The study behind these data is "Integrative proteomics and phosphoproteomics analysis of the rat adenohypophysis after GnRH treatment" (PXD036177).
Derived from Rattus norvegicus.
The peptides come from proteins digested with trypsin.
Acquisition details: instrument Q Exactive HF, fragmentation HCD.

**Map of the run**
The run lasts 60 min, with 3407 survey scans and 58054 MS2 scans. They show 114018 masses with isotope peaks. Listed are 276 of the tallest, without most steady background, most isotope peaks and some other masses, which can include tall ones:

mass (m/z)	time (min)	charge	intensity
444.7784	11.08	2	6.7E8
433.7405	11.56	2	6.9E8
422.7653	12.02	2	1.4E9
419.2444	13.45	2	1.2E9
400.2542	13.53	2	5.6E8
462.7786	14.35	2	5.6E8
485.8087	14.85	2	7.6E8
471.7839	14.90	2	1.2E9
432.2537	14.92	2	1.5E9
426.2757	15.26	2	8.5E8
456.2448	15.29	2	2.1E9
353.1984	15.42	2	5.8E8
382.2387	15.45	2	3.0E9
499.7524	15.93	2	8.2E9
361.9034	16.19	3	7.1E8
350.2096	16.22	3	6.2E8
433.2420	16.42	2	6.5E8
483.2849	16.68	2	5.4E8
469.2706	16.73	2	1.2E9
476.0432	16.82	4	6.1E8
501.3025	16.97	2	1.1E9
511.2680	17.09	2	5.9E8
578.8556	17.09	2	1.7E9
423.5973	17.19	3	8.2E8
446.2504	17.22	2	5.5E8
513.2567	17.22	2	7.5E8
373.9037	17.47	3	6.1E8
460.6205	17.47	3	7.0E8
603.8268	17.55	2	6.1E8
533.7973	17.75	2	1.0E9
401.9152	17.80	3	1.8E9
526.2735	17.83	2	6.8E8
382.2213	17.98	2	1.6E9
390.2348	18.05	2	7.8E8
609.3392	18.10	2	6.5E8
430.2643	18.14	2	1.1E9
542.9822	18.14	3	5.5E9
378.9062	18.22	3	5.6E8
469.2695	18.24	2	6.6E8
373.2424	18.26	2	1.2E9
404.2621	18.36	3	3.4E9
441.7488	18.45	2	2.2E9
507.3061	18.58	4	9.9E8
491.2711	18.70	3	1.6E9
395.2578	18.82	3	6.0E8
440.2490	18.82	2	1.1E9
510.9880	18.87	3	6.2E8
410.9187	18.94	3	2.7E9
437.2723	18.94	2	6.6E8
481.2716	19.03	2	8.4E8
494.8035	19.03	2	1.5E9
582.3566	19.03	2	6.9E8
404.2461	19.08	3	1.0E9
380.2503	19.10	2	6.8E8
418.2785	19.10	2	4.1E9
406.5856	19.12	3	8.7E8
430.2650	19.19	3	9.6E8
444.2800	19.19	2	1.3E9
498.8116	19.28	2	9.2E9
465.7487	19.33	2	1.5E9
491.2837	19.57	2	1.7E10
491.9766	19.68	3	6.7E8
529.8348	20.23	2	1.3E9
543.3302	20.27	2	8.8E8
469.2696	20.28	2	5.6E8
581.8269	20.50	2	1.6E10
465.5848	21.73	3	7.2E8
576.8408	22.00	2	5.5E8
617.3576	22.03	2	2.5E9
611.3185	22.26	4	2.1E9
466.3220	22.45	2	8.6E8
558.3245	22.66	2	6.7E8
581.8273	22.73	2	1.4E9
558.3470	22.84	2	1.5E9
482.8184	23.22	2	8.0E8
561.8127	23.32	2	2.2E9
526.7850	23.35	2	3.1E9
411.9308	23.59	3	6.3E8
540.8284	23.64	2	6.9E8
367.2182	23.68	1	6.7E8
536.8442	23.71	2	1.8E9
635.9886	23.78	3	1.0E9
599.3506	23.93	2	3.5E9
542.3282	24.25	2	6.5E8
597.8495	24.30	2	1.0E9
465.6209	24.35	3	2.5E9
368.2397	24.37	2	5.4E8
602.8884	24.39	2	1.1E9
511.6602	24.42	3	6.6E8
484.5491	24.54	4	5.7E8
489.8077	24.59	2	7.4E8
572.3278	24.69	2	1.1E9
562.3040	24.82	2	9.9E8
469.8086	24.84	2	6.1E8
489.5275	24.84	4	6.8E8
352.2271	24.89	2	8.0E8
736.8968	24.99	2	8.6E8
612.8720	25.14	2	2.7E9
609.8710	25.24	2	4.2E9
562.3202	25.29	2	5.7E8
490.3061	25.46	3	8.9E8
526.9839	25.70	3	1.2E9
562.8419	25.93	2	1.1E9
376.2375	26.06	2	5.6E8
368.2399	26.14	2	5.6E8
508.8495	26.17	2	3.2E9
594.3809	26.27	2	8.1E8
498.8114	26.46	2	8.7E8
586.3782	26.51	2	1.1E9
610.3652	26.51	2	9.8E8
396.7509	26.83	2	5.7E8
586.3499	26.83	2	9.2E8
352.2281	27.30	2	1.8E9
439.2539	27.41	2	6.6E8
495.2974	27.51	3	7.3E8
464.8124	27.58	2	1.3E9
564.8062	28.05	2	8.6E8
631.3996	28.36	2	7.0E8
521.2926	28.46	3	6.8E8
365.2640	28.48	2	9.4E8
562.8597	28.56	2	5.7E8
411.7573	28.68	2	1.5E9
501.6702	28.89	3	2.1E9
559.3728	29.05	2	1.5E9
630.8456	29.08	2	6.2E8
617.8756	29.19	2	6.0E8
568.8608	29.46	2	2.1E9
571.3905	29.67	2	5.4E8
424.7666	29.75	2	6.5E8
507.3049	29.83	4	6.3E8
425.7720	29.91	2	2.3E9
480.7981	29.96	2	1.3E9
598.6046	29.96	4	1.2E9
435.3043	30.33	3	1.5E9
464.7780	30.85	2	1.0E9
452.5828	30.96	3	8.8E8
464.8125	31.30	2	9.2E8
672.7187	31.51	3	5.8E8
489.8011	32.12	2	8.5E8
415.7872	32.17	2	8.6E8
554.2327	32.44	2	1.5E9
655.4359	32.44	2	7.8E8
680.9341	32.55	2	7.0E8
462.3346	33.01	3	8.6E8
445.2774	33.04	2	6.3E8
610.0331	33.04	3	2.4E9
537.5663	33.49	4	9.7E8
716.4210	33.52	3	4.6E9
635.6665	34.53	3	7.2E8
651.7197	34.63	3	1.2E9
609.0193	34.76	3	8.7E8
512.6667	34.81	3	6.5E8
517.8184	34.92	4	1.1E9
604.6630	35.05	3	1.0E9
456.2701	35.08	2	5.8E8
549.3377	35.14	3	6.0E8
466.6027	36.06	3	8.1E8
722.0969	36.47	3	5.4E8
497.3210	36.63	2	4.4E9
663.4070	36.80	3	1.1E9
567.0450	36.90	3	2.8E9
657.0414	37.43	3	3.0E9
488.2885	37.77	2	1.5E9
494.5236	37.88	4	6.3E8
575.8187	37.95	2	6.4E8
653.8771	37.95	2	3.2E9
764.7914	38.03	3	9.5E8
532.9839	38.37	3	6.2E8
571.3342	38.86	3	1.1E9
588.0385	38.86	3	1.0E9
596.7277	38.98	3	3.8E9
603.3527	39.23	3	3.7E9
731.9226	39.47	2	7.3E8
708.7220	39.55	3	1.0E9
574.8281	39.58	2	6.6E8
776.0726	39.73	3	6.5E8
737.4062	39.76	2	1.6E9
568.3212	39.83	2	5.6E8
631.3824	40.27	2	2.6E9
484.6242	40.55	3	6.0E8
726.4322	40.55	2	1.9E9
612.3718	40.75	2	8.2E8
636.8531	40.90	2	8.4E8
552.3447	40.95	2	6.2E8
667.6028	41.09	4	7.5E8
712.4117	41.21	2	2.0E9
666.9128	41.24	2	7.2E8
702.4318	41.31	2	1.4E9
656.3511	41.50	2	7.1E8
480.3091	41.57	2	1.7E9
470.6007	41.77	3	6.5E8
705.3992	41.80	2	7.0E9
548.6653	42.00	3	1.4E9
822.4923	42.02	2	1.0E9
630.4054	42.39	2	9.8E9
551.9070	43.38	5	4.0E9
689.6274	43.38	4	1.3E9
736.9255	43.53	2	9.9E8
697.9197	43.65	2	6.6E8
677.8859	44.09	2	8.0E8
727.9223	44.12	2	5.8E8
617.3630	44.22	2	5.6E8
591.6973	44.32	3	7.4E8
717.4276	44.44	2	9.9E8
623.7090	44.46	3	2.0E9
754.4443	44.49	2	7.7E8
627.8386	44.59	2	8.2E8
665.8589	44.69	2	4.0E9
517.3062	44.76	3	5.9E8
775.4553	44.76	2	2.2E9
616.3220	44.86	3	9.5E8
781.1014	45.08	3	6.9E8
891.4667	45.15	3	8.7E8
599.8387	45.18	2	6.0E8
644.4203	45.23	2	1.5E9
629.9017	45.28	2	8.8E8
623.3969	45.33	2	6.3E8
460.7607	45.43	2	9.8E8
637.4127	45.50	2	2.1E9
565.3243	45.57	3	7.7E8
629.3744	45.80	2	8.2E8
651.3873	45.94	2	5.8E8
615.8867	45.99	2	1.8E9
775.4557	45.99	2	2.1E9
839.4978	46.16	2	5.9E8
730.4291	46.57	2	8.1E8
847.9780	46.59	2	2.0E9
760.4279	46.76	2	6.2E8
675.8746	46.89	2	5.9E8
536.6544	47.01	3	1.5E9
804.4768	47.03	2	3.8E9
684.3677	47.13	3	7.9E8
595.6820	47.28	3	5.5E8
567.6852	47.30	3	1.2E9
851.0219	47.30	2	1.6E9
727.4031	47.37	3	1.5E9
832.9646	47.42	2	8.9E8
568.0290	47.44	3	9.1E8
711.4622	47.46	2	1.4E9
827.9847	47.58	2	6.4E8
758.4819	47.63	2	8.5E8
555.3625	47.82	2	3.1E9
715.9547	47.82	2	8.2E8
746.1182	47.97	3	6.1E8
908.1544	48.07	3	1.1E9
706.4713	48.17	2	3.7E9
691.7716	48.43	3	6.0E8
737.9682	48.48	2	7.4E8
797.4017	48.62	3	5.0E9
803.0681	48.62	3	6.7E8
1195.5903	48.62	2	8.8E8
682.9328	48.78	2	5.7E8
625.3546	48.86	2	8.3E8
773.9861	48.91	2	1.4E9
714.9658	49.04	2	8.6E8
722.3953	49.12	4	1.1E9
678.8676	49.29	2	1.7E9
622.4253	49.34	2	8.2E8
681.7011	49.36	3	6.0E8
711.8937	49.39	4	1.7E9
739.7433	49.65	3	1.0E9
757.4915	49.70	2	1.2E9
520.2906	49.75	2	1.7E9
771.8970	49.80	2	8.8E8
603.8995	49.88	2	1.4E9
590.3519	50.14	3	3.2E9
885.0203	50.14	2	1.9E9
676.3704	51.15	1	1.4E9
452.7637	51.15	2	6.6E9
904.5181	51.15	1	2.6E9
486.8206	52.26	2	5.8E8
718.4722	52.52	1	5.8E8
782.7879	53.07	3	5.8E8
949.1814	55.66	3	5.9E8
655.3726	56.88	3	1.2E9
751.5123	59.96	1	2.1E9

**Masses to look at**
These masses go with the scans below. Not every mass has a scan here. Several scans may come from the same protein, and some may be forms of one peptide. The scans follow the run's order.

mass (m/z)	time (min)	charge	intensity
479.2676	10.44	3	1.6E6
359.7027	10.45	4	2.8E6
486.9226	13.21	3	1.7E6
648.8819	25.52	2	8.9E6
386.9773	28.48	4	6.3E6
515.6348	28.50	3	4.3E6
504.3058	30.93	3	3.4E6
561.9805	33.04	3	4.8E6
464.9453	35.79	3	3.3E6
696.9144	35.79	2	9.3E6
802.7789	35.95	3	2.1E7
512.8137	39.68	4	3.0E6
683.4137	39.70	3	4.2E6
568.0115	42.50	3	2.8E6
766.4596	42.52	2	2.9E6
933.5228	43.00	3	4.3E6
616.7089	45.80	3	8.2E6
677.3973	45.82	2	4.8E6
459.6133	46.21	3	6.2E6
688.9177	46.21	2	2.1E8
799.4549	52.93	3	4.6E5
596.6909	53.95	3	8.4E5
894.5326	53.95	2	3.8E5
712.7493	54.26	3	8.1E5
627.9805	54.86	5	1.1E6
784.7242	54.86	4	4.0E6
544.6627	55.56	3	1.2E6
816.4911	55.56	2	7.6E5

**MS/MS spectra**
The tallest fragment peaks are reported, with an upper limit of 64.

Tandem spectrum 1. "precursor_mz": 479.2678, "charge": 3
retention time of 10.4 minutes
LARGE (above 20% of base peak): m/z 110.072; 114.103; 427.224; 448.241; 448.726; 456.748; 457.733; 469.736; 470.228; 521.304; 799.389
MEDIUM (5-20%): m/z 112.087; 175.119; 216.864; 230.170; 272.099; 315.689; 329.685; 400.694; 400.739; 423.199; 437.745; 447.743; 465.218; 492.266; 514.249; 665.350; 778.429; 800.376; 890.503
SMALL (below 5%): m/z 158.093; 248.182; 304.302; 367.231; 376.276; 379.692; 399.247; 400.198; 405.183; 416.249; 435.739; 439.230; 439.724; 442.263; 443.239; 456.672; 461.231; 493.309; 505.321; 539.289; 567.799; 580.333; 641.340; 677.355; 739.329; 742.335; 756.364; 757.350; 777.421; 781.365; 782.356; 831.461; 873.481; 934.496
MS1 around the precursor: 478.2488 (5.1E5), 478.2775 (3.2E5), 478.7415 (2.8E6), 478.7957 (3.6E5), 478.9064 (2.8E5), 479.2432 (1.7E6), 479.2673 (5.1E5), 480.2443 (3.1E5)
Matched peaks: {"y1 +K[TMT6plex]": 376.28, "y2 +E": 505.32, "y3 +C[Carbamidomethyl]": 665.35, "y4 +L": 778.43, "b3 +[TMT6plex]-GPH": 521.30, "b4^2+ +H": 329.69, "a3": 493.31, "imm(H)": 110.07, "tag ion": 230.17}
Peptide: [TMT6plex]-GPHHLC[Carbamidomethyl]EK[TMT6plex]
ID confidence: 90%
Protein: Spectrin repeat containing nuclear envelope protein 1 (Syne1, A0ABK0LEP2)

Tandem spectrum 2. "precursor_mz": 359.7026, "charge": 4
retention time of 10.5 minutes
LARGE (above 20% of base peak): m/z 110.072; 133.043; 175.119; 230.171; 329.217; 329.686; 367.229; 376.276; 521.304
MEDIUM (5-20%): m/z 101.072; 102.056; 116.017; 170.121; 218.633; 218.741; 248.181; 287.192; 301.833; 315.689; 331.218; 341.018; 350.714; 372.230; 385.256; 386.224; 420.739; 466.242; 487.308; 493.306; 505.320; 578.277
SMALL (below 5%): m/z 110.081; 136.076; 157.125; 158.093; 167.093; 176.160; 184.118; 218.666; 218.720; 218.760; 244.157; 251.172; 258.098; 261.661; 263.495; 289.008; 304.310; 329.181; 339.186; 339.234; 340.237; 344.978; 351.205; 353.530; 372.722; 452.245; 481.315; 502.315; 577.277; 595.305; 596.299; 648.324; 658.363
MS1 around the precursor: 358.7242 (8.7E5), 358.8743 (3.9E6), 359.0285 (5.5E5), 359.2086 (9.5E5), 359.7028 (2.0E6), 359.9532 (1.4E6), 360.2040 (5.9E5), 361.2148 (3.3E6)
The same neutral mass as scan 1, at another charge and at about the same time. Shared peaks include scan 1's b3, b4^2+, y1 and y2.
Matched peaks: {"y1 +K[TMT6plex]": 376.28, "y2 +E": 505.32, "b1 +[TMT6plex]-G": 287.19, "b3 +PH": 521.30, "b4 +H": 658.36, "b4^2+": 329.69, "b5^2+ +L": 386.22, "b6^2+ +C[Carbamidomethyl]": 466.24, "y2-H2O": 487.31, "y2-H2O^2+": 244.16, "y3-NH3": 648.32, "a3": 493.31, "imm(E)": 102.06, "imm(H)": 110.07, "imm(C(cam))": 133.04, "tag ion": 230.17}
Peptide: [TMT6plex]-GPHHLC[Carbamidomethyl]EK[TMT6plex]
ID confidence: 99%
Protein: Spectrin repeat containing nuclear envelope protein 1 (Syne1, A0ABK0LEP2)

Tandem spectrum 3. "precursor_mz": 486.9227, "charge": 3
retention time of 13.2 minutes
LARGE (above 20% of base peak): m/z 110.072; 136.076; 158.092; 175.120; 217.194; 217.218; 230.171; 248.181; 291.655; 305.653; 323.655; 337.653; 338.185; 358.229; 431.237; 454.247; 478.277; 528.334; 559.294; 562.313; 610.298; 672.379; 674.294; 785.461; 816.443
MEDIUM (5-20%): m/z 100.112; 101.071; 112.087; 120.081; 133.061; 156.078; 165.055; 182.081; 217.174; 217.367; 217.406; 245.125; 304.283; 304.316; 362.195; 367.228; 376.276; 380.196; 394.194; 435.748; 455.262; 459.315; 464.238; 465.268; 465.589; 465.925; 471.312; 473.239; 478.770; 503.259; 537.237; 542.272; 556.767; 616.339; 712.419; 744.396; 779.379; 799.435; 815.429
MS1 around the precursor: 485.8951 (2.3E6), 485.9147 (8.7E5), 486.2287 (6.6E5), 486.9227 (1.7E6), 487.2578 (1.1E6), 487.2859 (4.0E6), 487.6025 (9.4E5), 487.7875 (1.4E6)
Matched peaks: {"y1 +R": 175.12, "y4 +QGA": 431.24, "y5 +Q": 559.29, "y6 +I": 672.38, "y7 +L": 785.46, "b2 +[TMT6plex]-C[Carbamidomethyl]M[Oxidation]": 537.24, "b3 +H": 674.29, "b3^2+": 337.65, "b4^2+ +L": 394.19, "y1-NH3": 158.09, "y5-NH3": 542.27, "b2-CH4SO": 473.24, "b3-CH4SO": 610.30, "precursor-CH4SO^3+": 465.59, "imm(Q)": 101.07, "imm(H)": 110.07, "imm(R-NH3)": 112.09, "tag ion": 230.17, "precursor-CH4SO^3+ isotope": 465.93}
Peptide: [TMT6plex]-C[Carbamidomethyl]M[Oxidation]HLIQQGAR
ID confidence: 99%
Protein: O-phosphoseryl-tRNA(Sec) selenium transferase (Sepsecs, A6IJH3)

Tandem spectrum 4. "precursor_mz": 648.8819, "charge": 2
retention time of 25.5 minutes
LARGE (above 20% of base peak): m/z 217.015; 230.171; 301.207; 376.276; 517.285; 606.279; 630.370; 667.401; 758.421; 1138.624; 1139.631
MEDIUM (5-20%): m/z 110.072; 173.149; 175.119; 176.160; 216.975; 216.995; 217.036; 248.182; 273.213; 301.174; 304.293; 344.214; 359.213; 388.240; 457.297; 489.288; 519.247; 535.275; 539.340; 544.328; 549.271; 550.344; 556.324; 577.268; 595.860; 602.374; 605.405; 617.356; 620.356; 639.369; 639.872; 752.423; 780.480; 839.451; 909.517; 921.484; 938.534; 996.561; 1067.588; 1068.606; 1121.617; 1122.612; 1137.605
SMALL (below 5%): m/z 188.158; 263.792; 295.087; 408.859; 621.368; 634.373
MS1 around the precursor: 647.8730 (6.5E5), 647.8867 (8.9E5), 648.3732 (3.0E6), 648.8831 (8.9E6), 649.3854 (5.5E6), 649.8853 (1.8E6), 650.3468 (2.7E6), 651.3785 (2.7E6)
Matched peaks: {"y1 +K[TMT6plex]": 376.28, "y2 +Y": 539.34, "y3 +Q": 667.40, "y4 +I": 780.48, "y5 +E": 909.52, "y6 +S": 996.56, "b1 +[TMT6plex]-A": 301.21, "b2 +S": 388.24, "b3 +E": 517.29, "b4 +I": 630.37, "b5 +Q": 758.42, "b6 +Y": 921.48, "a1": 273.21, "a3": 489.29, "a4": 602.37, "precursor-H2O^2+": 639.87, "tag ion": 230.17}
Peptide: [TMT6plex]-ASEIQYK[TMT6plex]
ID confidence: 99%
Protein: Spectrin repeat containing nuclear envelope protein 1 (Syne1, A0ABK0LEP2)

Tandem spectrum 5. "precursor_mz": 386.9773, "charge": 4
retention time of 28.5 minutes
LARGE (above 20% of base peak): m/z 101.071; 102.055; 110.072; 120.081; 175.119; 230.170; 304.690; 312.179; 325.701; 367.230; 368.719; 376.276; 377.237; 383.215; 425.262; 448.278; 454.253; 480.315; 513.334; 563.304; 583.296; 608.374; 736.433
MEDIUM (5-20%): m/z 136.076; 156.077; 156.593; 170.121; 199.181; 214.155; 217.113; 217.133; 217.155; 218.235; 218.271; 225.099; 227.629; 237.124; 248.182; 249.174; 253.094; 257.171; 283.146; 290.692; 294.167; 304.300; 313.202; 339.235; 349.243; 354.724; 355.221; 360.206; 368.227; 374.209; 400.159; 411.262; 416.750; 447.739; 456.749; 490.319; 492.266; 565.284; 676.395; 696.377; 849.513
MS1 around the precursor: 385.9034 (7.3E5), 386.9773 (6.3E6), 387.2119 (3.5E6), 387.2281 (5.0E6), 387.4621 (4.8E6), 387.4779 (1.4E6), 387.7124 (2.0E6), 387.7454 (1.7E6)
Matched peaks: {"y1 +R": 175.12, "y2 +H": 312.18, "y2^2+": 156.59, "y3 +A": 383.22, "y4 +A": 454.25, "y4^2+": 227.63, "y5 +E": 583.30, "y6 +I": 696.38, "b1 +[TMT6plex]-H": 367.23, "b2 +L": 480.32, "b3 +Q": 608.37, "b3^2+": 304.69, "b4 +Q": 736.43, "b4^2+": 368.72, "b5 +L": 849.51, "b5^2+": 425.26, "y2-H2O": 294.17, "y5-H2O": 565.28, "y5-H2O^2+": 283.15, "b4-NH3^2+": 360.21, "b5-NH3^2+": 416.75, "a1": 339.24, "imm(Q)": 101.07, "imm(E)": 102.06, "imm(H)": 110.07, "tag ion": 230.17}
Peptide: [TMT6plex]-HLQQLIEAAHR
ID confidence: 99%
Protein: Spectrin repeat containing nuclear envelope protein 1 (Syne1, A0ABK0LEP2)

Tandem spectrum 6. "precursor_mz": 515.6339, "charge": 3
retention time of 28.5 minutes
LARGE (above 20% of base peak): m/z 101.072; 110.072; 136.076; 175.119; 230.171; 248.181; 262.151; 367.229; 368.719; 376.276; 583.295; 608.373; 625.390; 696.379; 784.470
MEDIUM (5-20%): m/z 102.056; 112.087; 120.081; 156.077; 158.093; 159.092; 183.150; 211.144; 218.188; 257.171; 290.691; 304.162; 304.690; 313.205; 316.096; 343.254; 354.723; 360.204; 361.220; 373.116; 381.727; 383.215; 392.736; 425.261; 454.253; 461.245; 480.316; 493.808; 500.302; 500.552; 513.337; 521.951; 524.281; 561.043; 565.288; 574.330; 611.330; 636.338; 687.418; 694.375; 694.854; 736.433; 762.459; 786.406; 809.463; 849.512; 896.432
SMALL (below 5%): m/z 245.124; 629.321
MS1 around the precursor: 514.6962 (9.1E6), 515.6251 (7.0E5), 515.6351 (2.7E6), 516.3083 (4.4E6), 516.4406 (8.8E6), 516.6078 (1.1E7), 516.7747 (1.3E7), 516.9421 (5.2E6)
The same neutral mass as scan 5, in a different charge state and at about the same time. Shared peaks include that scan's b4^2+, b5, b5^2+, y1, y3, y4, y5 and y6.
Matched peaks: {"y1 +R": 175.12, "y3 +AH": 383.22, "y4 +A": 454.25, "y5 +E": 583.30, "y6 +I": 696.38, "y7 +L": 809.46, "b1 +[TMT6plex]-H": 367.23, "b2 +L": 480.32, "b3 +Q": 608.37, "b3^2+": 304.69, "b4 +Q": 736.43, "b4^2+": 368.72, "b5 +L": 849.51, "b5^2+": 425.26, "y1-NH3": 158.09, "y5-H2O": 565.29, "b4-NH3^2+": 360.20, "imm(Q)": 101.07, "imm(E)": 102.06, "imm(H)": 110.07, "imm(R-NH3)": 112.09, "tag ion": 230.17}
Peptide: [TMT6plex]-HLQQLIEAAHR
ID confidence: 99%
Protein: Spectrin repeat containing nuclear envelope protein 1 (Syne1, A0ABK0LEP2)
Probably mixed in: [TMT6plex]-LPANHPLLTGQR/3 at m/z 515.97, with y4 461.25, y5 574.33, b4 625.39, y6 687.42, y7 784.47

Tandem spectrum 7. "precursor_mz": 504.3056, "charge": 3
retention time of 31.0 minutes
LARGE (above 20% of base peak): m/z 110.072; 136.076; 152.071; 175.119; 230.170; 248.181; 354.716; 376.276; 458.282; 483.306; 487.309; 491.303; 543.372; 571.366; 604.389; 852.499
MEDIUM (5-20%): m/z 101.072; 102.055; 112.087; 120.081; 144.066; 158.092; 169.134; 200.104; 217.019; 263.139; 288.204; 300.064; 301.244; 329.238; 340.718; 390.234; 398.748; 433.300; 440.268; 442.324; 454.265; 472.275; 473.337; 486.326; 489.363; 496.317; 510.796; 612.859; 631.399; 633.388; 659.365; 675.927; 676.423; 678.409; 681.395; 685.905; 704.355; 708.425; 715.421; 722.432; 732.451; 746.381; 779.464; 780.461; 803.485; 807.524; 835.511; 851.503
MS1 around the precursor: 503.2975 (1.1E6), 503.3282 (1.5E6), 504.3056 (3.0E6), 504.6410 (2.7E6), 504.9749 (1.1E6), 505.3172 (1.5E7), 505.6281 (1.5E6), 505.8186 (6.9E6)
Matched peaks: {"y1 +K[TMT6plex]": 376.28, "y2 +D": 491.30, "y3 +L": 604.39, "y4 +Q": 732.45, "y5 +A": 803.49, "b1 +[TMT6plex]-V": 329.24, "b2 +E": 458.28, "b3 +L": 571.37, "b4 +H": 708.43, "b4^2+": 354.72, "b5 +A": 779.46, "b5^2+": 390.23, "b6^2+ +Q": 454.27, "y4-NH3": 715.42, "b2-H2O": 440.27, "a1": 301.24, "a3": 543.37, "internal AQ": 200.10, "imm(Q)": 101.07, "imm(E)": 102.06, "imm(H)": 110.07, "tag ion": 230.17}
Peptide: [TMT6plex]-VELHAQLDK[TMT6plex]
ID confidence: 99%
Protein: Spectrin repeat containing nuclear envelope protein 1 (Syne1, A0ABK0LEP2)

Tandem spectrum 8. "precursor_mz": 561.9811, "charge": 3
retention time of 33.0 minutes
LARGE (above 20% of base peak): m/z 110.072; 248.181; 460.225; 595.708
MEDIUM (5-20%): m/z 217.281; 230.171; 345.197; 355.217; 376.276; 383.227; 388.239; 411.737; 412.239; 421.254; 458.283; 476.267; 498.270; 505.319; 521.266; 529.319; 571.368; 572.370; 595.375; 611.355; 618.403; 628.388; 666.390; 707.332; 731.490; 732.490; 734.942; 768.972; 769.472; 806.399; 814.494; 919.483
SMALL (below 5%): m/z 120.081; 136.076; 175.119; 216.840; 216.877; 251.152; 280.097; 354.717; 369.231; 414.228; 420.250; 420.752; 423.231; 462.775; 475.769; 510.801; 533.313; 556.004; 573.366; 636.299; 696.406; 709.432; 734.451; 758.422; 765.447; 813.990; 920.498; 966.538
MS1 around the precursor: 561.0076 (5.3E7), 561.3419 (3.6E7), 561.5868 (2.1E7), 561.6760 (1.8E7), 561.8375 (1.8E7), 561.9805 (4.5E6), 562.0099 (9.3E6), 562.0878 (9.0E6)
Matched peaks: {"y1 +R": 175.12, "y5": 521.27, "y6 +D": 636.30, "y7 +A": 707.33, "y8 +V": 806.40, "y9 +I": 919.48, "b3 +[TMT6plex]-GIE": 529.32, "b4 +V": 628.39, "b5 +H": 765.45, "b5^2+": 383.23, "internal HIVA": 421.25, "imm(H)": 110.07, "tag ion": 230.17}
Peptide: [TMT6plex]-GIEVHIVADATSSR
ID confidence: 99%
Protein: Isochorismatase domain-containing protein 1 (rCG_46625, A6IX93)

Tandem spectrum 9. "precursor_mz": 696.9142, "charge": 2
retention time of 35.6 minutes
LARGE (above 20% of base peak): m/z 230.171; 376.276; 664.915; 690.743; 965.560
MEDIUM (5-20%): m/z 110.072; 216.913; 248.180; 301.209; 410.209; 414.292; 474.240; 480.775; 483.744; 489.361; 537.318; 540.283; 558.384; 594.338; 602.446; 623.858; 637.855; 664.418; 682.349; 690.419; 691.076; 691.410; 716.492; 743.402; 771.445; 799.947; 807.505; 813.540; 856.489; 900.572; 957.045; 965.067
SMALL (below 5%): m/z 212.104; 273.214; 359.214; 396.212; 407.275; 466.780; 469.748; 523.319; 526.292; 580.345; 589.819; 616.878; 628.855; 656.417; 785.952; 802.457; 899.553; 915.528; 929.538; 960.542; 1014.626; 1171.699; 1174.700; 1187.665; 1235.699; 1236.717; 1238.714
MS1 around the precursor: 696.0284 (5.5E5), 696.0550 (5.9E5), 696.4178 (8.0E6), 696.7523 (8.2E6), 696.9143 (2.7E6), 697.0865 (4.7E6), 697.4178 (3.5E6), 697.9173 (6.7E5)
Matched peaks: {"y1 +K[TMT6plex]": 376.28, "b1 +[TMT6plex]-A": 301.21, "b2 +I": 414.29, "b4 +LE": 656.42, "b5 +D": 771.45, "y3-CH4SO": 558.38, "y5-CH4SO": 802.46, "a1": 273.21, "precursor-CH4SO^2+": 664.92, "tag ion": 230.17}
Peptide: [TMT6plex]-AILEDM[Oxidation]VK[TMT6plex]
ID confidence: 90%
Protein: Long-chain-fatty-acid--CoA ligase 1 (Acsl1, P18163)
Probably mixed in: [TMT6plex]-EDK[TMT6plex]EINSPNLLK[TMT6plex]/3 at m/z 696.42, with b2 474.24, y2 489.36, y3 602.45, y4 716.49, y5 813.54, y6 900.57, b4 960.54, b6 1187.67

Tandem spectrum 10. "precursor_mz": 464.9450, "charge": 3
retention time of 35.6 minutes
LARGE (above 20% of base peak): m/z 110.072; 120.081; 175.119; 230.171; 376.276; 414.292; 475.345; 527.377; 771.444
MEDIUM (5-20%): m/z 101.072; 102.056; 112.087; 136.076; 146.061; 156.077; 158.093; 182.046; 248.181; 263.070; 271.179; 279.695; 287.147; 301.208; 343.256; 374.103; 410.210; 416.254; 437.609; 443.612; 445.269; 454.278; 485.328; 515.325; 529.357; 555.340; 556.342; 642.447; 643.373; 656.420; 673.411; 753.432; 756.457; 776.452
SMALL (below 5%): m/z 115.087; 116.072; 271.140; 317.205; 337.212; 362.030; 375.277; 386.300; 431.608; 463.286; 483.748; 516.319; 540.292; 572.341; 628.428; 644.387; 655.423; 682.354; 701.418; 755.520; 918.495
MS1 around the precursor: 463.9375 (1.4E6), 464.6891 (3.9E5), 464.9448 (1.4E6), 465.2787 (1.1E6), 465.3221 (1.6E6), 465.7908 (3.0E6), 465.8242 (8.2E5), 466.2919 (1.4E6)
Same neutral mass as scan 9, at another charge and at about the same time. The peaks in common include that scan's b1, b2, b4, b5 and y1.
Matched peaks: {"y1 +K[TMT6plex]": 376.28, "y2 +V": 475.35, "b1 +[TMT6plex]-A": 301.21, "b2 +I": 414.29, "b3 +L": 527.38, "b4 +E": 656.42, "b5 +D": 771.44, "y4-CH4SO": 673.41, "b5-H2O": 753.43, "a2": 386.30, "a4": 628.43, "precursor-CH4SO^3+": 443.61, "imm(E)": 102.06, "tag ion": 230.17}
Peptide: [TMT6plex]-AILEDM[Oxidation]VK[TMT6plex]
ID confidence: 99%
Protein: Long-chain-fatty-acid--CoA ligase 1 (Acsl1, P18163)

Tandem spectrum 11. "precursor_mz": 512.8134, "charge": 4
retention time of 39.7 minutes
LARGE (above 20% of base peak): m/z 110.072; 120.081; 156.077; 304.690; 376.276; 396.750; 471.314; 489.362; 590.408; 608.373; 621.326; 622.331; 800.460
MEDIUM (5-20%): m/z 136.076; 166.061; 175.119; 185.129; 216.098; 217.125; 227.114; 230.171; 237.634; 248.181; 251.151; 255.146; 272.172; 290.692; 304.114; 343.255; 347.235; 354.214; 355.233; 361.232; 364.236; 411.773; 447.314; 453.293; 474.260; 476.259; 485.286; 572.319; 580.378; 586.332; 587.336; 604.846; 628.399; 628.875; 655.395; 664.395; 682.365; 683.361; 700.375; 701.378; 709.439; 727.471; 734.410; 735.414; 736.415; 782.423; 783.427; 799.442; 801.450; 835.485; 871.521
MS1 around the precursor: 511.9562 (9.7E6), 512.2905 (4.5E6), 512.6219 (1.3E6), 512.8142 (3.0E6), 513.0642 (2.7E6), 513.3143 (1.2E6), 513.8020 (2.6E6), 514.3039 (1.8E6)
Matched peaks: {"y1 +K[TMT6plex]": 376.28, "y2 +I": 489.36, "y3 +T": 590.41, "y4 +H": 727.47, "y4^2+": 364.24, "y9^2+": 628.88, "y10^2+ +A": 664.40, "b1 +[TMT6plex]-L": 343.26, "b2 +Q": 471.31, "b3 +H": 608.37, "b3^2+": 304.69, "b4^2+ +L": 361.23, "b5^2+ +A": 396.75, "b6^2+ +L": 453.29, "b9^2+ +STD": 604.85, "y4-H2O^2+": 355.23, "y5-H2O^2+": 411.77, "y10-H2O^2+": 655.40, "a3": 580.38, "internal LA": 185.13, "internal HL": 251.15, "internal STD": 304.11, "imm(H)": 110.07, "tag ion": 230.17}
Peptide: [TMT6plex]-LQHLALSTDIHTIK[TMT6plex]
ID confidence: 99%
Protein: Spectrin repeat containing nuclear envelope protein 1 (Syne1, A0ABK0LEP2)
Probably mixed in: [TMT6plex]-PM[Oxidation]FIVNTNVPR/3 at m/z 511.62, with y1 175.12, y2 272.17, b2 474.26, y4 485.29, y5 586.33, b3 621.33, y6 700.38, b4 734.41, y7 799.44

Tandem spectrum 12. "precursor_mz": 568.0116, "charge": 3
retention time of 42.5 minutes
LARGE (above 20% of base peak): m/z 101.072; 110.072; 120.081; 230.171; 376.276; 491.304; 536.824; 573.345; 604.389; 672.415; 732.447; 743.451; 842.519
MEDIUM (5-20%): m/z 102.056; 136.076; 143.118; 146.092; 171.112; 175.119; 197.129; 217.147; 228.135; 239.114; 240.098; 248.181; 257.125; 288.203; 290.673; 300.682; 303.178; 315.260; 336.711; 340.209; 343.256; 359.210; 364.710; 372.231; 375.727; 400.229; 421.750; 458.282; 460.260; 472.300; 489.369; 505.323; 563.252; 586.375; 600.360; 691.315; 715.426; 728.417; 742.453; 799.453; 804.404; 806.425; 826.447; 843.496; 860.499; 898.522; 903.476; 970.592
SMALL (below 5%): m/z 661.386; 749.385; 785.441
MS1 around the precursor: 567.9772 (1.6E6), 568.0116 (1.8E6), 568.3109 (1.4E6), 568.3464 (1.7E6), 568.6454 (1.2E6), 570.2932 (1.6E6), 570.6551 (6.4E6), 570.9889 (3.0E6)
Matched peaks: {"y1 +K[TMT6plex]": 376.28, "y2 +D": 491.30, "y3 +L": 604.39, "y4 +Q": 732.45, "y5 +Q": 860.50, "b1 +[TMT6plex]-E": 359.21, "b2 +T": 460.26, "b3 +L": 573.35, "b4 +V": 672.42, "b5 +A": 743.45, "b6 +V": 842.52, "y3-H2O": 586.38, "y4-NH3": 715.43, "y5-H2O^2+": 421.75, "internal VA-CO": 143.12, "internal VA": 171.11, "internal VQ": 228.14, "internal QQ": 257.13, "imm(Q)": 101.07, "imm(E)": 102.06, "tag ion": 230.17}
Peptide: [TMT6plex]-ETLVAVQQLDK[TMT6plex]
ID confidence: 99%
Protein: Spectrin repeat containing nuclear envelope protein 1 (Syne1, A0ABK0LEP2)
Probably mixed in: [TMT6plex]-ELQQAVLQMEQR/3 at m/z 567.98, with y1 175.12, y2 303.18, b2 472.30, b3 600.36, y5 691.32, b4 728.42, b5 799.45, y6 804.40, b6 898.52, y7 903.48

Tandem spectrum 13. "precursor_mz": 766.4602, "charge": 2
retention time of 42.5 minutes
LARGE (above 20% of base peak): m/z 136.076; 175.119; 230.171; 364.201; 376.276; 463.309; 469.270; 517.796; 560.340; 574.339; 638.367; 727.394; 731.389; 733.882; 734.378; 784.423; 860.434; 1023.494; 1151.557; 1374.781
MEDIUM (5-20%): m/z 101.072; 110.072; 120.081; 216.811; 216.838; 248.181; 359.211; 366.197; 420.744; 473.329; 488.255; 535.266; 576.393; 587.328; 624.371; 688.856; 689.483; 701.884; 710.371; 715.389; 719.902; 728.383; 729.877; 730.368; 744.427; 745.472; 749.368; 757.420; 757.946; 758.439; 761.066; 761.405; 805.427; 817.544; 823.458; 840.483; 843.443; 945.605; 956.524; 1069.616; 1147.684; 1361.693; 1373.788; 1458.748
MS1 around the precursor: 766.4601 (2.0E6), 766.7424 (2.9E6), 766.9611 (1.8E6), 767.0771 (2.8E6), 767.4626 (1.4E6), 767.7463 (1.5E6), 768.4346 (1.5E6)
Matched peaks: {"y1 +K[TMT6plex]": 376.28, "y2 +S": 463.31, "y3 +L": 576.39, "y4 +L": 689.48, "y5 +Q": 817.54, "y6 +Q": 945.61, "b1 +[TMT6plex]-E": 359.21, "b2 +E": 488.26, "b3 +V": 587.33, "b4 +Q": 715.39, "b5 +Q": 843.44, "b6 +L": 956.52, "b7 +L": 1069.62, "precursor-NH3^2+": 757.95, "imm(Q)": 101.07, "tag ion": 230.17}
Peptide: [TMT6plex]-EEVQQLLSK[TMT6plex]
ID confidence: 99%
Protein: Spectrin repeat containing nuclear envelope protein 1 (Syne1, A0ABK0LEP2)
Probably mixed in: [TMT6plex]-ERPDLPPIQYEPVLC[Carbamidomethyl]SR/3 at m/z 766.74, with y1 175.12, y4 535.27, b4 727.39, y6 731.39, b5 840.48, y7 860.43, y8 1023.49, y9 1151.56, y11 1361.69, y12 1458.75

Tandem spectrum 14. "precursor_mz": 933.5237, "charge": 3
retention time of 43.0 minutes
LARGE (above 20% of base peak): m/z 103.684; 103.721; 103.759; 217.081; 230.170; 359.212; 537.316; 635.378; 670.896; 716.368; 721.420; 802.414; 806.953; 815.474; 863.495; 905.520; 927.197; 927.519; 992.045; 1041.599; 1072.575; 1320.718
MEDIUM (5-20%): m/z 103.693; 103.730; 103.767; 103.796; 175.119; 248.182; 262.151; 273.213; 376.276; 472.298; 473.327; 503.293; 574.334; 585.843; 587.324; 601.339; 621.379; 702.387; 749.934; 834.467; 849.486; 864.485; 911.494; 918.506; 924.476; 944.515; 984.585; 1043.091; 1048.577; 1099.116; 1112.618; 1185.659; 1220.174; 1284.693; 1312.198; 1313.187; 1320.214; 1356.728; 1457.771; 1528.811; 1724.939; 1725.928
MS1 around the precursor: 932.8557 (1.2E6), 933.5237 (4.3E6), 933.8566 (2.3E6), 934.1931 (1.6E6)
Matched peaks: {"y1 +R": 175.12, "y2 +S": 262.15, "y4 +QI": 503.29, "y5 +A": 574.33, "y6 +Q": 702.39, "y7 +L": 815.47, "y8 +E": 944.52, "y9 +Q": 1072.58, "y10 +I": 1185.66, "y12 +GN": 1356.73, "y13 +T": 1457.77, "y14 +A": 1528.81, "y16 +PV": 1724.94, "y17^2+ +K[TMT6plex]": 1041.60, "y18^2+ +D": 1099.12, "y20^2+ +IE": 1220.17, "b1 +[TMT6plex]-E": 359.21, "b2 +I": 472.30, "b3 +E": 601.34, "b4 +D": 716.37, "b5^2+ +K[TMT6plex]": 537.32, "b6^2+ +P": 585.84, "b7^2+ +V": 635.38, "b8^2+ +A": 670.90, "b9^2+ +T": 721.42, "b10^2+ +G": 749.93, "b11^2+ +N": 806.95, "b12^2+ +I": 863.50, "b13^2+ +Q": 927.52, "b14^2+ +E": 992.05, "b15^2+ +L": 1048.58, "b16^2+ +Q": 1112.62, "tag ion": 230.17}
Peptide: [TMT6plex]-EIEDK[TMT6plex]PVATGNIQELQAQISR selected as M+1
ID confidence: 99%
Protein: Spectrin repeat containing nuclear envelope protein 1 (Syne1, A0ABK0LEP2)

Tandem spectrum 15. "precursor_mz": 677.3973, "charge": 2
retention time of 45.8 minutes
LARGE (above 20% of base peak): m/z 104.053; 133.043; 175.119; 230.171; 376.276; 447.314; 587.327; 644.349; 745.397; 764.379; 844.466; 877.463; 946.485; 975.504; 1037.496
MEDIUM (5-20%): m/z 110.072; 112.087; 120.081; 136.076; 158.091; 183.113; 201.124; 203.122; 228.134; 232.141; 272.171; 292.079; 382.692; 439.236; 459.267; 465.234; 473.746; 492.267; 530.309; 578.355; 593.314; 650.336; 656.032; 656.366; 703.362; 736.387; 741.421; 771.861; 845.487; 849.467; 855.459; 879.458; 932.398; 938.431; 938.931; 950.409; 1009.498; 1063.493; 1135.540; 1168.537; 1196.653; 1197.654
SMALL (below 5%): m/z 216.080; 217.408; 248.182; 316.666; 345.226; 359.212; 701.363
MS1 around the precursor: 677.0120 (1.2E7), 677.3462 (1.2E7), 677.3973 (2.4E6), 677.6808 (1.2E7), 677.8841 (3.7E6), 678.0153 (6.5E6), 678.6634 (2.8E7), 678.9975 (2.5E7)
Matched peaks: {"y1 +K[TMT6plex]": 376.28, "b1 +[TMT6plex]-E": 359.21, "b5": 879.46, "imm(M)": 104.05, "imm(F)": 120.08, "tag ion": 230.17}
Peptide: [TMT6plex]-ELFMEVK[TMT6plex]
ID confidence: 55%
Protein: Spectrin repeat containing nuclear envelope protein 1 (Syne1, A0ABK0LEP2), if the peptide is right

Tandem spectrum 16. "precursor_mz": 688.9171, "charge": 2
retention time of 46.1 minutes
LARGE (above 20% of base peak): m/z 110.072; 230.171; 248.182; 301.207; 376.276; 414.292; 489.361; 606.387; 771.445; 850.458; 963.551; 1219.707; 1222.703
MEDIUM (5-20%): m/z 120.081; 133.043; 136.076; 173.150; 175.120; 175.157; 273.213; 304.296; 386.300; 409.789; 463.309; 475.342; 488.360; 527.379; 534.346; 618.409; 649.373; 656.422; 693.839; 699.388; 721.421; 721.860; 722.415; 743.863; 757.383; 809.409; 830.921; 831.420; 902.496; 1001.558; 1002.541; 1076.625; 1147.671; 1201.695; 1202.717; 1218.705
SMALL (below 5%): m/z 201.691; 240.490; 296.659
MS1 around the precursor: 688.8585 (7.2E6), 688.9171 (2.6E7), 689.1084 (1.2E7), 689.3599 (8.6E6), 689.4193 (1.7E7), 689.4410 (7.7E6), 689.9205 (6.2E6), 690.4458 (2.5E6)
Relative to scan 10, the neutral mass is about 15.99 Da lighter. Shared peaks include scan 10's b1, b2, b3, b4, b5, y1 and y2.
Matched peaks: {"y1 +K[TMT6plex]": 376.28, "y2 +V": 475.34, "y3 +M": 606.39, "y4 +D": 721.42, "y5 +E": 850.46, "y6 +L": 963.55, "y7 +I": 1076.63, "b1 +[TMT6plex]-A": 301.21, "b2 +I": 414.29, "b3 +L": 527.38, "b4 +E": 656.42, "b5 +D": 771.45, "b6 +M": 902.50, "b7 +V": 1001.56, "a1": 273.21, "a2": 386.30, "tag ion": 230.17}
Peptide: [TMT6plex]-AILEDMVK[TMT6plex]
ID confidence: 99%
Protein: Long-chain-fatty-acid--CoA ligase 1 (Acsl1, P18163)
Probably mixed in: [TMT6plex]-GPVTDLAYSHDGAFLAVC[Carbamidomethyl]DASK[TMT6plex]/4 at m/z 688.86, with y2 463.31, y3 534.35, y4 649.37, b5 699.39, y5 809.41

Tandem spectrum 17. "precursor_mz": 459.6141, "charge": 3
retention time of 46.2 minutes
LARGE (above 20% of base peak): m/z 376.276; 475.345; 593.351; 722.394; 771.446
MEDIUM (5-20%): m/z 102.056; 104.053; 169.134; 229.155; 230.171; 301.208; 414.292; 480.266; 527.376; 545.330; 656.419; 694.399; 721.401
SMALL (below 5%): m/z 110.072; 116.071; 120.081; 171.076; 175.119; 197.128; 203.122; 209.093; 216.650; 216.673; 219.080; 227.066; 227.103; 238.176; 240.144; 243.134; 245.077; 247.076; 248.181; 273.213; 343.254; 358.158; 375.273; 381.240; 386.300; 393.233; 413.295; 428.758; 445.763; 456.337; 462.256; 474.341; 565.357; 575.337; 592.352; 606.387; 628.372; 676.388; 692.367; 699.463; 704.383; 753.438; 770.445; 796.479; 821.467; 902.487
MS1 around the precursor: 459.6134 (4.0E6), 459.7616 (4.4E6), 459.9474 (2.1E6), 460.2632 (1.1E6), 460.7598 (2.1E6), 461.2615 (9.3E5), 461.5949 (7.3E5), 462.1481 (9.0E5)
The same neutral mass as scan 16, in a different charge state and at about the same time. Recurring here: scan 16's b2, b3, b4, b5, b6, y1, y2 and y3.
Matched peaks: {"y1 +K[TMT6plex]": 376.28, "y2 +V": 475.35, "y2^2+": 238.18, "y3 +M": 606.39, "b1 +[TMT6plex]-A": 301.21, "b2 +I": 414.29, "b3 +L": 527.38, "b4 +E": 656.42, "b5 +D": 771.45, "b6 +M": 902.49, "y4-NH3": 704.38, "b5-H2O": 753.44, "a1": 273.21, "a2": 386.30, "internal DM-CO": 219.08, "internal ED-H2O": 227.07, "internal LE": 243.13, "internal ED": 245.08, "internal DM": 247.08, "imm(E)": 102.06, "imm(M)": 104.05, "tag ion": 230.17}
Peptide: [TMT6plex]-AILEDMVK[TMT6plex]
ID confidence: 99%
Protein: Long-chain-fatty-acid--CoA ligase 1 (Acsl1, P18163)

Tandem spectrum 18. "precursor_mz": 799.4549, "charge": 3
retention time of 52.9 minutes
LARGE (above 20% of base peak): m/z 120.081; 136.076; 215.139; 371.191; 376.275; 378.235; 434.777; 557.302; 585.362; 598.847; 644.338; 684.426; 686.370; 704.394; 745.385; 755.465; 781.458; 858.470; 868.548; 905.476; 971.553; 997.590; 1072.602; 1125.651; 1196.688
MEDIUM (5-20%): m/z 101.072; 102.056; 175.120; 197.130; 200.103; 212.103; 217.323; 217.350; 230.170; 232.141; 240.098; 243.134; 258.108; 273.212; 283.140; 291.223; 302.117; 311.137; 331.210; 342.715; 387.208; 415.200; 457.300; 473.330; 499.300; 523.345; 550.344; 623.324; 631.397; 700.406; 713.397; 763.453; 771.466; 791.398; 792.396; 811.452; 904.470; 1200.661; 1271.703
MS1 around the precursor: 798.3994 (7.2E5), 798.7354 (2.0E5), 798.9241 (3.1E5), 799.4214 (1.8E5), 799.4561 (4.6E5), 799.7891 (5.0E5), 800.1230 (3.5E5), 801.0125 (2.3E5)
Matched peaks: {"y1 +R": 175.12, "y2 +G": 232.14, "y3 +V": 331.21, "y5 +PE": 557.30, "y6 +S": 644.34, "y7 +T": 745.39, "y8 +L": 858.47, "y9 +I": 971.55, "y10 +T": 1072.60, "y11 +Q": 1200.66, "y12 +A": 1271.70, "b2 +[TMT6plex]-NL": 457.30, "b3 +Q": 585.36, "b4 +V": 684.43, "b5 +A": 755.47, "b6 +L": 868.55, "b7 +E": 997.59, "b8 +Q": 1125.65, "b9 +A": 1196.69, "internal TI-H2O": 197.13, "internal QA": 200.10, "internal TI": 215.14, "internal EQ-H2O": 240.10, "internal LE": 243.13, "internal EQ": 258.11, "internal LEQ": 371.19, "imm(Q)": 101.07, "imm(E)": 102.06, "tag ion": 230.17}
Peptide: [TMT6plex]-NLQVALEQAQTILTSPEVGR
ID confidence: 99%
Protein: Spectrin repeat containing nuclear envelope protein 1 (Syne1, A0ABK0LEP2)

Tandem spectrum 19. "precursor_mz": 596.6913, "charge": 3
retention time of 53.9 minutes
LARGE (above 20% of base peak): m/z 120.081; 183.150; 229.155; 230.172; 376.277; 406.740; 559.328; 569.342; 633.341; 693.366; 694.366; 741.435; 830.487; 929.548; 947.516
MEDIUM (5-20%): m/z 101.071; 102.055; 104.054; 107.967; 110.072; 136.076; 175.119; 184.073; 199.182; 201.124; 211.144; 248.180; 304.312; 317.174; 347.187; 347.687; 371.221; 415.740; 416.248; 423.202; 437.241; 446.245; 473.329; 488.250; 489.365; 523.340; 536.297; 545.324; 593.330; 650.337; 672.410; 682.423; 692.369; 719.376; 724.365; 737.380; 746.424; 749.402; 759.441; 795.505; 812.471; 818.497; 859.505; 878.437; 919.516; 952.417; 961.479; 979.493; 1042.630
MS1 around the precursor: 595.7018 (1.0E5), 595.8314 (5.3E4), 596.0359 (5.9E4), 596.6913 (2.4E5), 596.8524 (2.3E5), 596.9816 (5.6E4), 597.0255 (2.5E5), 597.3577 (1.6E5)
Matched peaks: {"y1 +R": 175.12, "y3 +TM[Oxidation]": 423.20, "y5 +PL": 633.34, "y5^2+": 317.17, "y6 +I": 746.42, "y7 +L": 859.51, "b2 +[TMT6plex]-SE": 446.25, "b3 +I": 559.33, "b4 +L": 672.41, "b5 +S": 759.44, "b6 +A": 830.49, "b7 +V": 929.55, "b8 +L": 1042.63, "y5-CH4SO": 569.34, "y6-CH4SO": 682.42, "y7-CH4SO": 795.51, "b5-H2O": 741.44, "b6-H2O": 812.47, "imm(E)": 102.06, "imm(M)": 104.05, "tag ion": 230.17}
Peptide: [TMT6plex]-SEILSAVLIPLTM[Oxidation]R
ID confidence: 99%
Protein: Alpha-ketoglutarate-dependent dioxygenase FTO (Fto, Q2A121)

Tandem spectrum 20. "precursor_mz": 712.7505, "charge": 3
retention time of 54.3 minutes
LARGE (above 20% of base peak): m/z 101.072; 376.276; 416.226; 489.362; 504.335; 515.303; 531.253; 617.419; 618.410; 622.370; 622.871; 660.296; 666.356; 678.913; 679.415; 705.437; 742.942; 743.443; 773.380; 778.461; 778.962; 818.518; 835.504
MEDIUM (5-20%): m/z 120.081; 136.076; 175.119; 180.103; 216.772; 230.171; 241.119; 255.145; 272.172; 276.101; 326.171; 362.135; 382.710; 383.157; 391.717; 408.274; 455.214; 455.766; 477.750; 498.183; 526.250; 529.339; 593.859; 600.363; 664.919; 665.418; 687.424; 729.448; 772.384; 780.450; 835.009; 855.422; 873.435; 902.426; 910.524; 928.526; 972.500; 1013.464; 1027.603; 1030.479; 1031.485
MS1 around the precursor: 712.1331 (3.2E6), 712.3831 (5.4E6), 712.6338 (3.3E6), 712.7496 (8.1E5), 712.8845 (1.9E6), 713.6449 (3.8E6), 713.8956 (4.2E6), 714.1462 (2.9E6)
Matched peaks: {"y1 +K[TMT6plex]": 376.28, "y2 +Q": 504.34, "y3 +L": 617.42, "b3 +[TMT6plex]-LQE": 600.36, "b6 +LQS": 928.53, "b7 +V": 1027.60, "b6-H2O": 910.52, "imm(Q)": 101.07, "imm(Y)": 136.08, "tag ion": 230.17}
Peptide: [TMT6plex]-LQELQSVYDTILQK[TMT6plex]
ID confidence: 80%
Protein: Spectrin repeat containing nuclear envelope protein 1 (Syne1, A0ABK0LEP2), if the peptide is right
Probably mixed in: [TMT6plex]-LK[TMT6plex]DLEEGIQALM[Oxidation]QELEDGSPR/4 at m/z 712.13, with y1 175.12, y2 272.17, y4 416.23, y5 531.25, y6 660.30, y7 773.38, y8 902.43, y9 1030.48

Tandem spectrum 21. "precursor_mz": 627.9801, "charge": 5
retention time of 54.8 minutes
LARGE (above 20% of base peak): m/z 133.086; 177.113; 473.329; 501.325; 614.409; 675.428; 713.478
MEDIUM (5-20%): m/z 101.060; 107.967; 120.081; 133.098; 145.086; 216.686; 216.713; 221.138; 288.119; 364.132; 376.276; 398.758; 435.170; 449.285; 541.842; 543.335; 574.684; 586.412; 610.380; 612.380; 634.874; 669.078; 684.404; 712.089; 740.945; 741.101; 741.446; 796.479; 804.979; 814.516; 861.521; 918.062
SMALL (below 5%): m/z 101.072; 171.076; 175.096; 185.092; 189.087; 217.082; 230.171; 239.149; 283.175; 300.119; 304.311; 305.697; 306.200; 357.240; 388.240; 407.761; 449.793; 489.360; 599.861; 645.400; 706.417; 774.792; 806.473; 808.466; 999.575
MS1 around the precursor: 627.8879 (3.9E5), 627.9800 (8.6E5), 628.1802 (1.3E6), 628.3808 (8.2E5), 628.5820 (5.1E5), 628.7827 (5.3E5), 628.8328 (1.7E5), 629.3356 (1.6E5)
Matched peaks: {"y1 +K[TMT6plex]": 376.28, "y2 +P": 473.33, "y3 +H": 610.38, "y3^2+": 305.70, "y5^2+ +K[TMT6plex]D": 541.84, "y7^2+ +AD": 634.87, "y8^2+ +V": 684.40, "y9^2+ +L": 740.95, "y10^2+ +Q": 804.98, "y11^2+ +L": 861.52, "y11^3+": 574.68, "y12^2+ +L": 918.06, "y12^3+": 612.38, "y13^3+ +V": 645.40, "y14^3+ +A": 669.08, "y15^3+ +E": 712.09, "y16^3+ +S": 741.10, "y17^3+ +T": 774.79, "y18^3+ +T": 808.47, "b2 +[TMT6plex]-TG": 388.24, "b3 +I": 501.33, "b4 +I": 614.41, "b5 +V": 713.48, "b6 +T": 814.52, "a4": 586.41, "internal TS-H2O": 171.08, "internal TS": 189.09, "internal SE": 217.08, "internal SEA": 288.12, "imm(Q)": 101.07, "tag ion": 230.17, "y9^2+ isotope": 741.45}
Peptide: [TMT6plex]-TGIIVTTSEAVLLQLVADK[TMT6plex]DHPK[TMT6plex]
ID confidence: 99%
Protein: Isochorismatase domain-containing protein 1 (rCG_46625, A6IX93)

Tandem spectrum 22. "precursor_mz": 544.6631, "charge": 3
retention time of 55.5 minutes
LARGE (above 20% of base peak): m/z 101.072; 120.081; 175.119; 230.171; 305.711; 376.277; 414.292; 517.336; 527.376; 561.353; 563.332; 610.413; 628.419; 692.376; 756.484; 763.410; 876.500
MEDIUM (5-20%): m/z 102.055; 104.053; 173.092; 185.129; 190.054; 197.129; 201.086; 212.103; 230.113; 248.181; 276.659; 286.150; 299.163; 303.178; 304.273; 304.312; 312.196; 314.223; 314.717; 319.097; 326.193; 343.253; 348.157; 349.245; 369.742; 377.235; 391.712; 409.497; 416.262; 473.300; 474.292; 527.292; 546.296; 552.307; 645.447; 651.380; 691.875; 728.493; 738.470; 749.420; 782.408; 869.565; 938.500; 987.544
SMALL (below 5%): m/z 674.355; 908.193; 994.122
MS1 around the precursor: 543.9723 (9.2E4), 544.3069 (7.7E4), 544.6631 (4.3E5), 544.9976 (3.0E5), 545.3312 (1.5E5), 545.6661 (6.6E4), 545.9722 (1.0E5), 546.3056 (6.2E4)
Matched peaks: {"y1 +R": 175.12, "y2 +Q": 303.18, "y3 +L": 416.26, "y4 +F": 563.33, "y5 +E": 692.38, "y6 +A": 763.41, "y7 +L": 876.50, "b1 +[TMT6plex]-L": 343.25, "b2 +A": 414.29, "b3 +L": 527.38, "b4 +T": 628.42, "b5 +Q": 756.48, "b6 +L": 869.57, "y2-NH3": 286.15, "b4-H2O": 610.41, "b5-H2O": 738.47, "internal AE-CO": 173.09, "internal AL": 185.13, "internal AE": 201.09, "internal TQ-H2O": 212.10, "internal TQ": 230.11, "internal AEF": 348.16, "imm(Q)": 101.07, "imm(E)": 102.06, "imm(F)": 120.08, "tag ion": 230.17}
Peptide: [TMT6plex]-LALTQLAEFLQR
ID confidence: 99%
Protein: Spectrin repeat containing nuclear envelope protein 1 (Syne1, A0ABK0LEP2)

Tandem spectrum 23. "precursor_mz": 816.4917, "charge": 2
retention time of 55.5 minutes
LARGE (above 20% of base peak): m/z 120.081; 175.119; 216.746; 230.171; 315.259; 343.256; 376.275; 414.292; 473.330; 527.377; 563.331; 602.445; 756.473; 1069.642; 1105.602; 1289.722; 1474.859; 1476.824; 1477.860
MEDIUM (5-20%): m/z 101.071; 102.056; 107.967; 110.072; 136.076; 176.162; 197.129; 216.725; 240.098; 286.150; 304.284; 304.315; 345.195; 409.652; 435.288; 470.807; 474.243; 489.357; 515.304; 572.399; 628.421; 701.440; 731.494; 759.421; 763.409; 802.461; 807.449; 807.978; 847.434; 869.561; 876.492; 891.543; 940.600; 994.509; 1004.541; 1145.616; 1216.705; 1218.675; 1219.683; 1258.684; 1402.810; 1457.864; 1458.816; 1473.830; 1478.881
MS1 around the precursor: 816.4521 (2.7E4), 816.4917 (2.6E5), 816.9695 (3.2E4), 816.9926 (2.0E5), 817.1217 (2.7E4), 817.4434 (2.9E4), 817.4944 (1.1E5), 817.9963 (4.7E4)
The same neutral mass as scan 22, in a different charge state and at about the same time. Shared peaks include that scan's b3, b4, b5, b6, y1, y4, y6 and y7.
Matched peaks: {"y1 +R": 175.12, "y4 +FLQ": 563.33, "y6 +AE": 763.41, "y7 +L": 876.49, "y8 +Q": 1004.54, "y9 +T": 1105.60, "y10 +L": 1218.68, "y11 +A": 1289.72, "b1 +[TMT6plex]-L": 343.26, "b2 +A": 414.29, "b3 +L": 527.38, "b4 +T": 628.42, "b5 +Q": 756.47, "b6 +L": 869.56, "b7 +A": 940.60, "b8 +E": 1069.64, "b9 +F": 1216.71, "b11 +LQ": 1457.86, "y2-NH3": 286.15, "a1": 315.26, "precursor-NH3^2+": 807.98, "imm(Q)": 101.07, "imm(E)": 102.06, "imm(F)": 120.08, "tag ion": 230.17, "y10 isotope": 1219.68}
Peptide: [TMT6plex]-LALTQLAEFLQR
ID confidence: 99%
Protein: Spectrin repeat containing nuclear envelope protein 1 (Syne1, A0ABK0LEP2)

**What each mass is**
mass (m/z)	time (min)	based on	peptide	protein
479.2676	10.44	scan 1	[TMT6plex]-GPHHLC[Carbamidomethyl]EK[TMT6plex]	Syne1
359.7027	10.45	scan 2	[TMT6plex]-GPHHLC[Carbamidomethyl]EK[TMT6plex]	Syne1
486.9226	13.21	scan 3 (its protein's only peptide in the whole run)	[TMT6plex]-C[Carbamidomethyl]M[Oxidation]HLIQQGAR	Sepsecs (rests on one peptide)
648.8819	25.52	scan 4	[TMT6plex]-ASEIQYK[TMT6plex]	Syne1
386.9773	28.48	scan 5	[TMT6plex]-HLQQLIEAAHR	Syne1
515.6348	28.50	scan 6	[TMT6plex]-HLQQLIEAAHR	Syne1
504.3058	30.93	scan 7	[TMT6plex]-VELHAQLDK[TMT6plex]	Syne1
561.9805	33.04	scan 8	[TMT6plex]-GIEVHIVADATSSR	Isochorismatase domain-containing protein 1 (A6IX93)
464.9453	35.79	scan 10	[TMT6plex]-AILEDM[Oxidation]VK[TMT6plex]	Acsl1
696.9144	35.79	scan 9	[TMT6plex]-AILEDM[Oxidation]VK[TMT6plex]	Acsl1
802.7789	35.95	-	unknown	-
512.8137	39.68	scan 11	[TMT6plex]-LQHLALSTDIHTIK[TMT6plex]	Syne1
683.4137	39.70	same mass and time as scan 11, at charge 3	[TMT6plex]-LQHLALSTDIHTIK[TMT6plex]	Syne1
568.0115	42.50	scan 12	[TMT6plex]-ETLVAVQQLDK[TMT6plex]	Syne1
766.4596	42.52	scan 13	[TMT6plex]-EEVQQLLSK[TMT6plex]	Syne1
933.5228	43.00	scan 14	[TMT6plex]-EIEDK[TMT6plex]PVATGNIQELQAQISR selected as M+1	Syne1
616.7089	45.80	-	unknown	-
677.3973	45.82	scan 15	[TMT6plex]-ELFMEVK[TMT6plex] (uncertain)	Syne1, if the peptide is right
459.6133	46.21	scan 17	[TMT6plex]-AILEDMVK[TMT6plex]	Acsl1
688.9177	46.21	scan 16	[TMT6plex]-AILEDMVK[TMT6plex]	Acsl1
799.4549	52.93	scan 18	[TMT6plex]-NLQVALEQAQTILTSPEVGR	Syne1
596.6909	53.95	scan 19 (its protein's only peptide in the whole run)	[TMT6plex]-SEILSAVLIPLTM[Oxidation]R	Fto (rests on one peptide)
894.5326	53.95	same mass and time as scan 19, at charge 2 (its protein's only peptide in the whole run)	[TMT6plex]-SEILSAVLIPLTM[Oxidation]R	Fto (rests on one peptide)
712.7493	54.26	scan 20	[TMT6plex]-LQELQSVYDTILQK[TMT6plex] (uncertain)	Syne1, if the peptide is right
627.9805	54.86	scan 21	[TMT6plex]-TGIIVTTSEAVLLQLVADK[TMT6plex]DHPK[TMT6plex]	Isochorismatase domain-containing protein 1 (A6IX93)
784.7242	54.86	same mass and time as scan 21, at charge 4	[TMT6plex]-TGIIVTTSEAVLLQLVADK[TMT6plex]DHPK[TMT6plex]	Isochorismatase domain-containing protein 1 (A6IX93)
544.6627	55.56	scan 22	[TMT6plex]-LALTQLAEFLQR	Syne1
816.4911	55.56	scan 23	[TMT6plex]-LALTQLAEFLQR	Syne1

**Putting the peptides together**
- Scans 1, 2, 4, 5, 6, 7, 11, 12, 13, 14, 18, 22 and 23: 10 peptides of Spectrin repeat containing nuclear envelope protein 1 (Syne1, A0ABK0LEP2). These scans cover residues 1059-1066, 1853-1864, 4584-4592, 5631-5650, 5752-5783, 6624-6632, 7855-7861, 7885-7895 and 8489-8502 of its 8820 residues. Scans 15 and 20 may belong here too.
- Scans 8 and 21: 2 peptides of Isochorismatase domain-containing protein 1 (rCG_46625, A6IX93). These scans cover residues 164-177 and 192-214 of its 235 residues.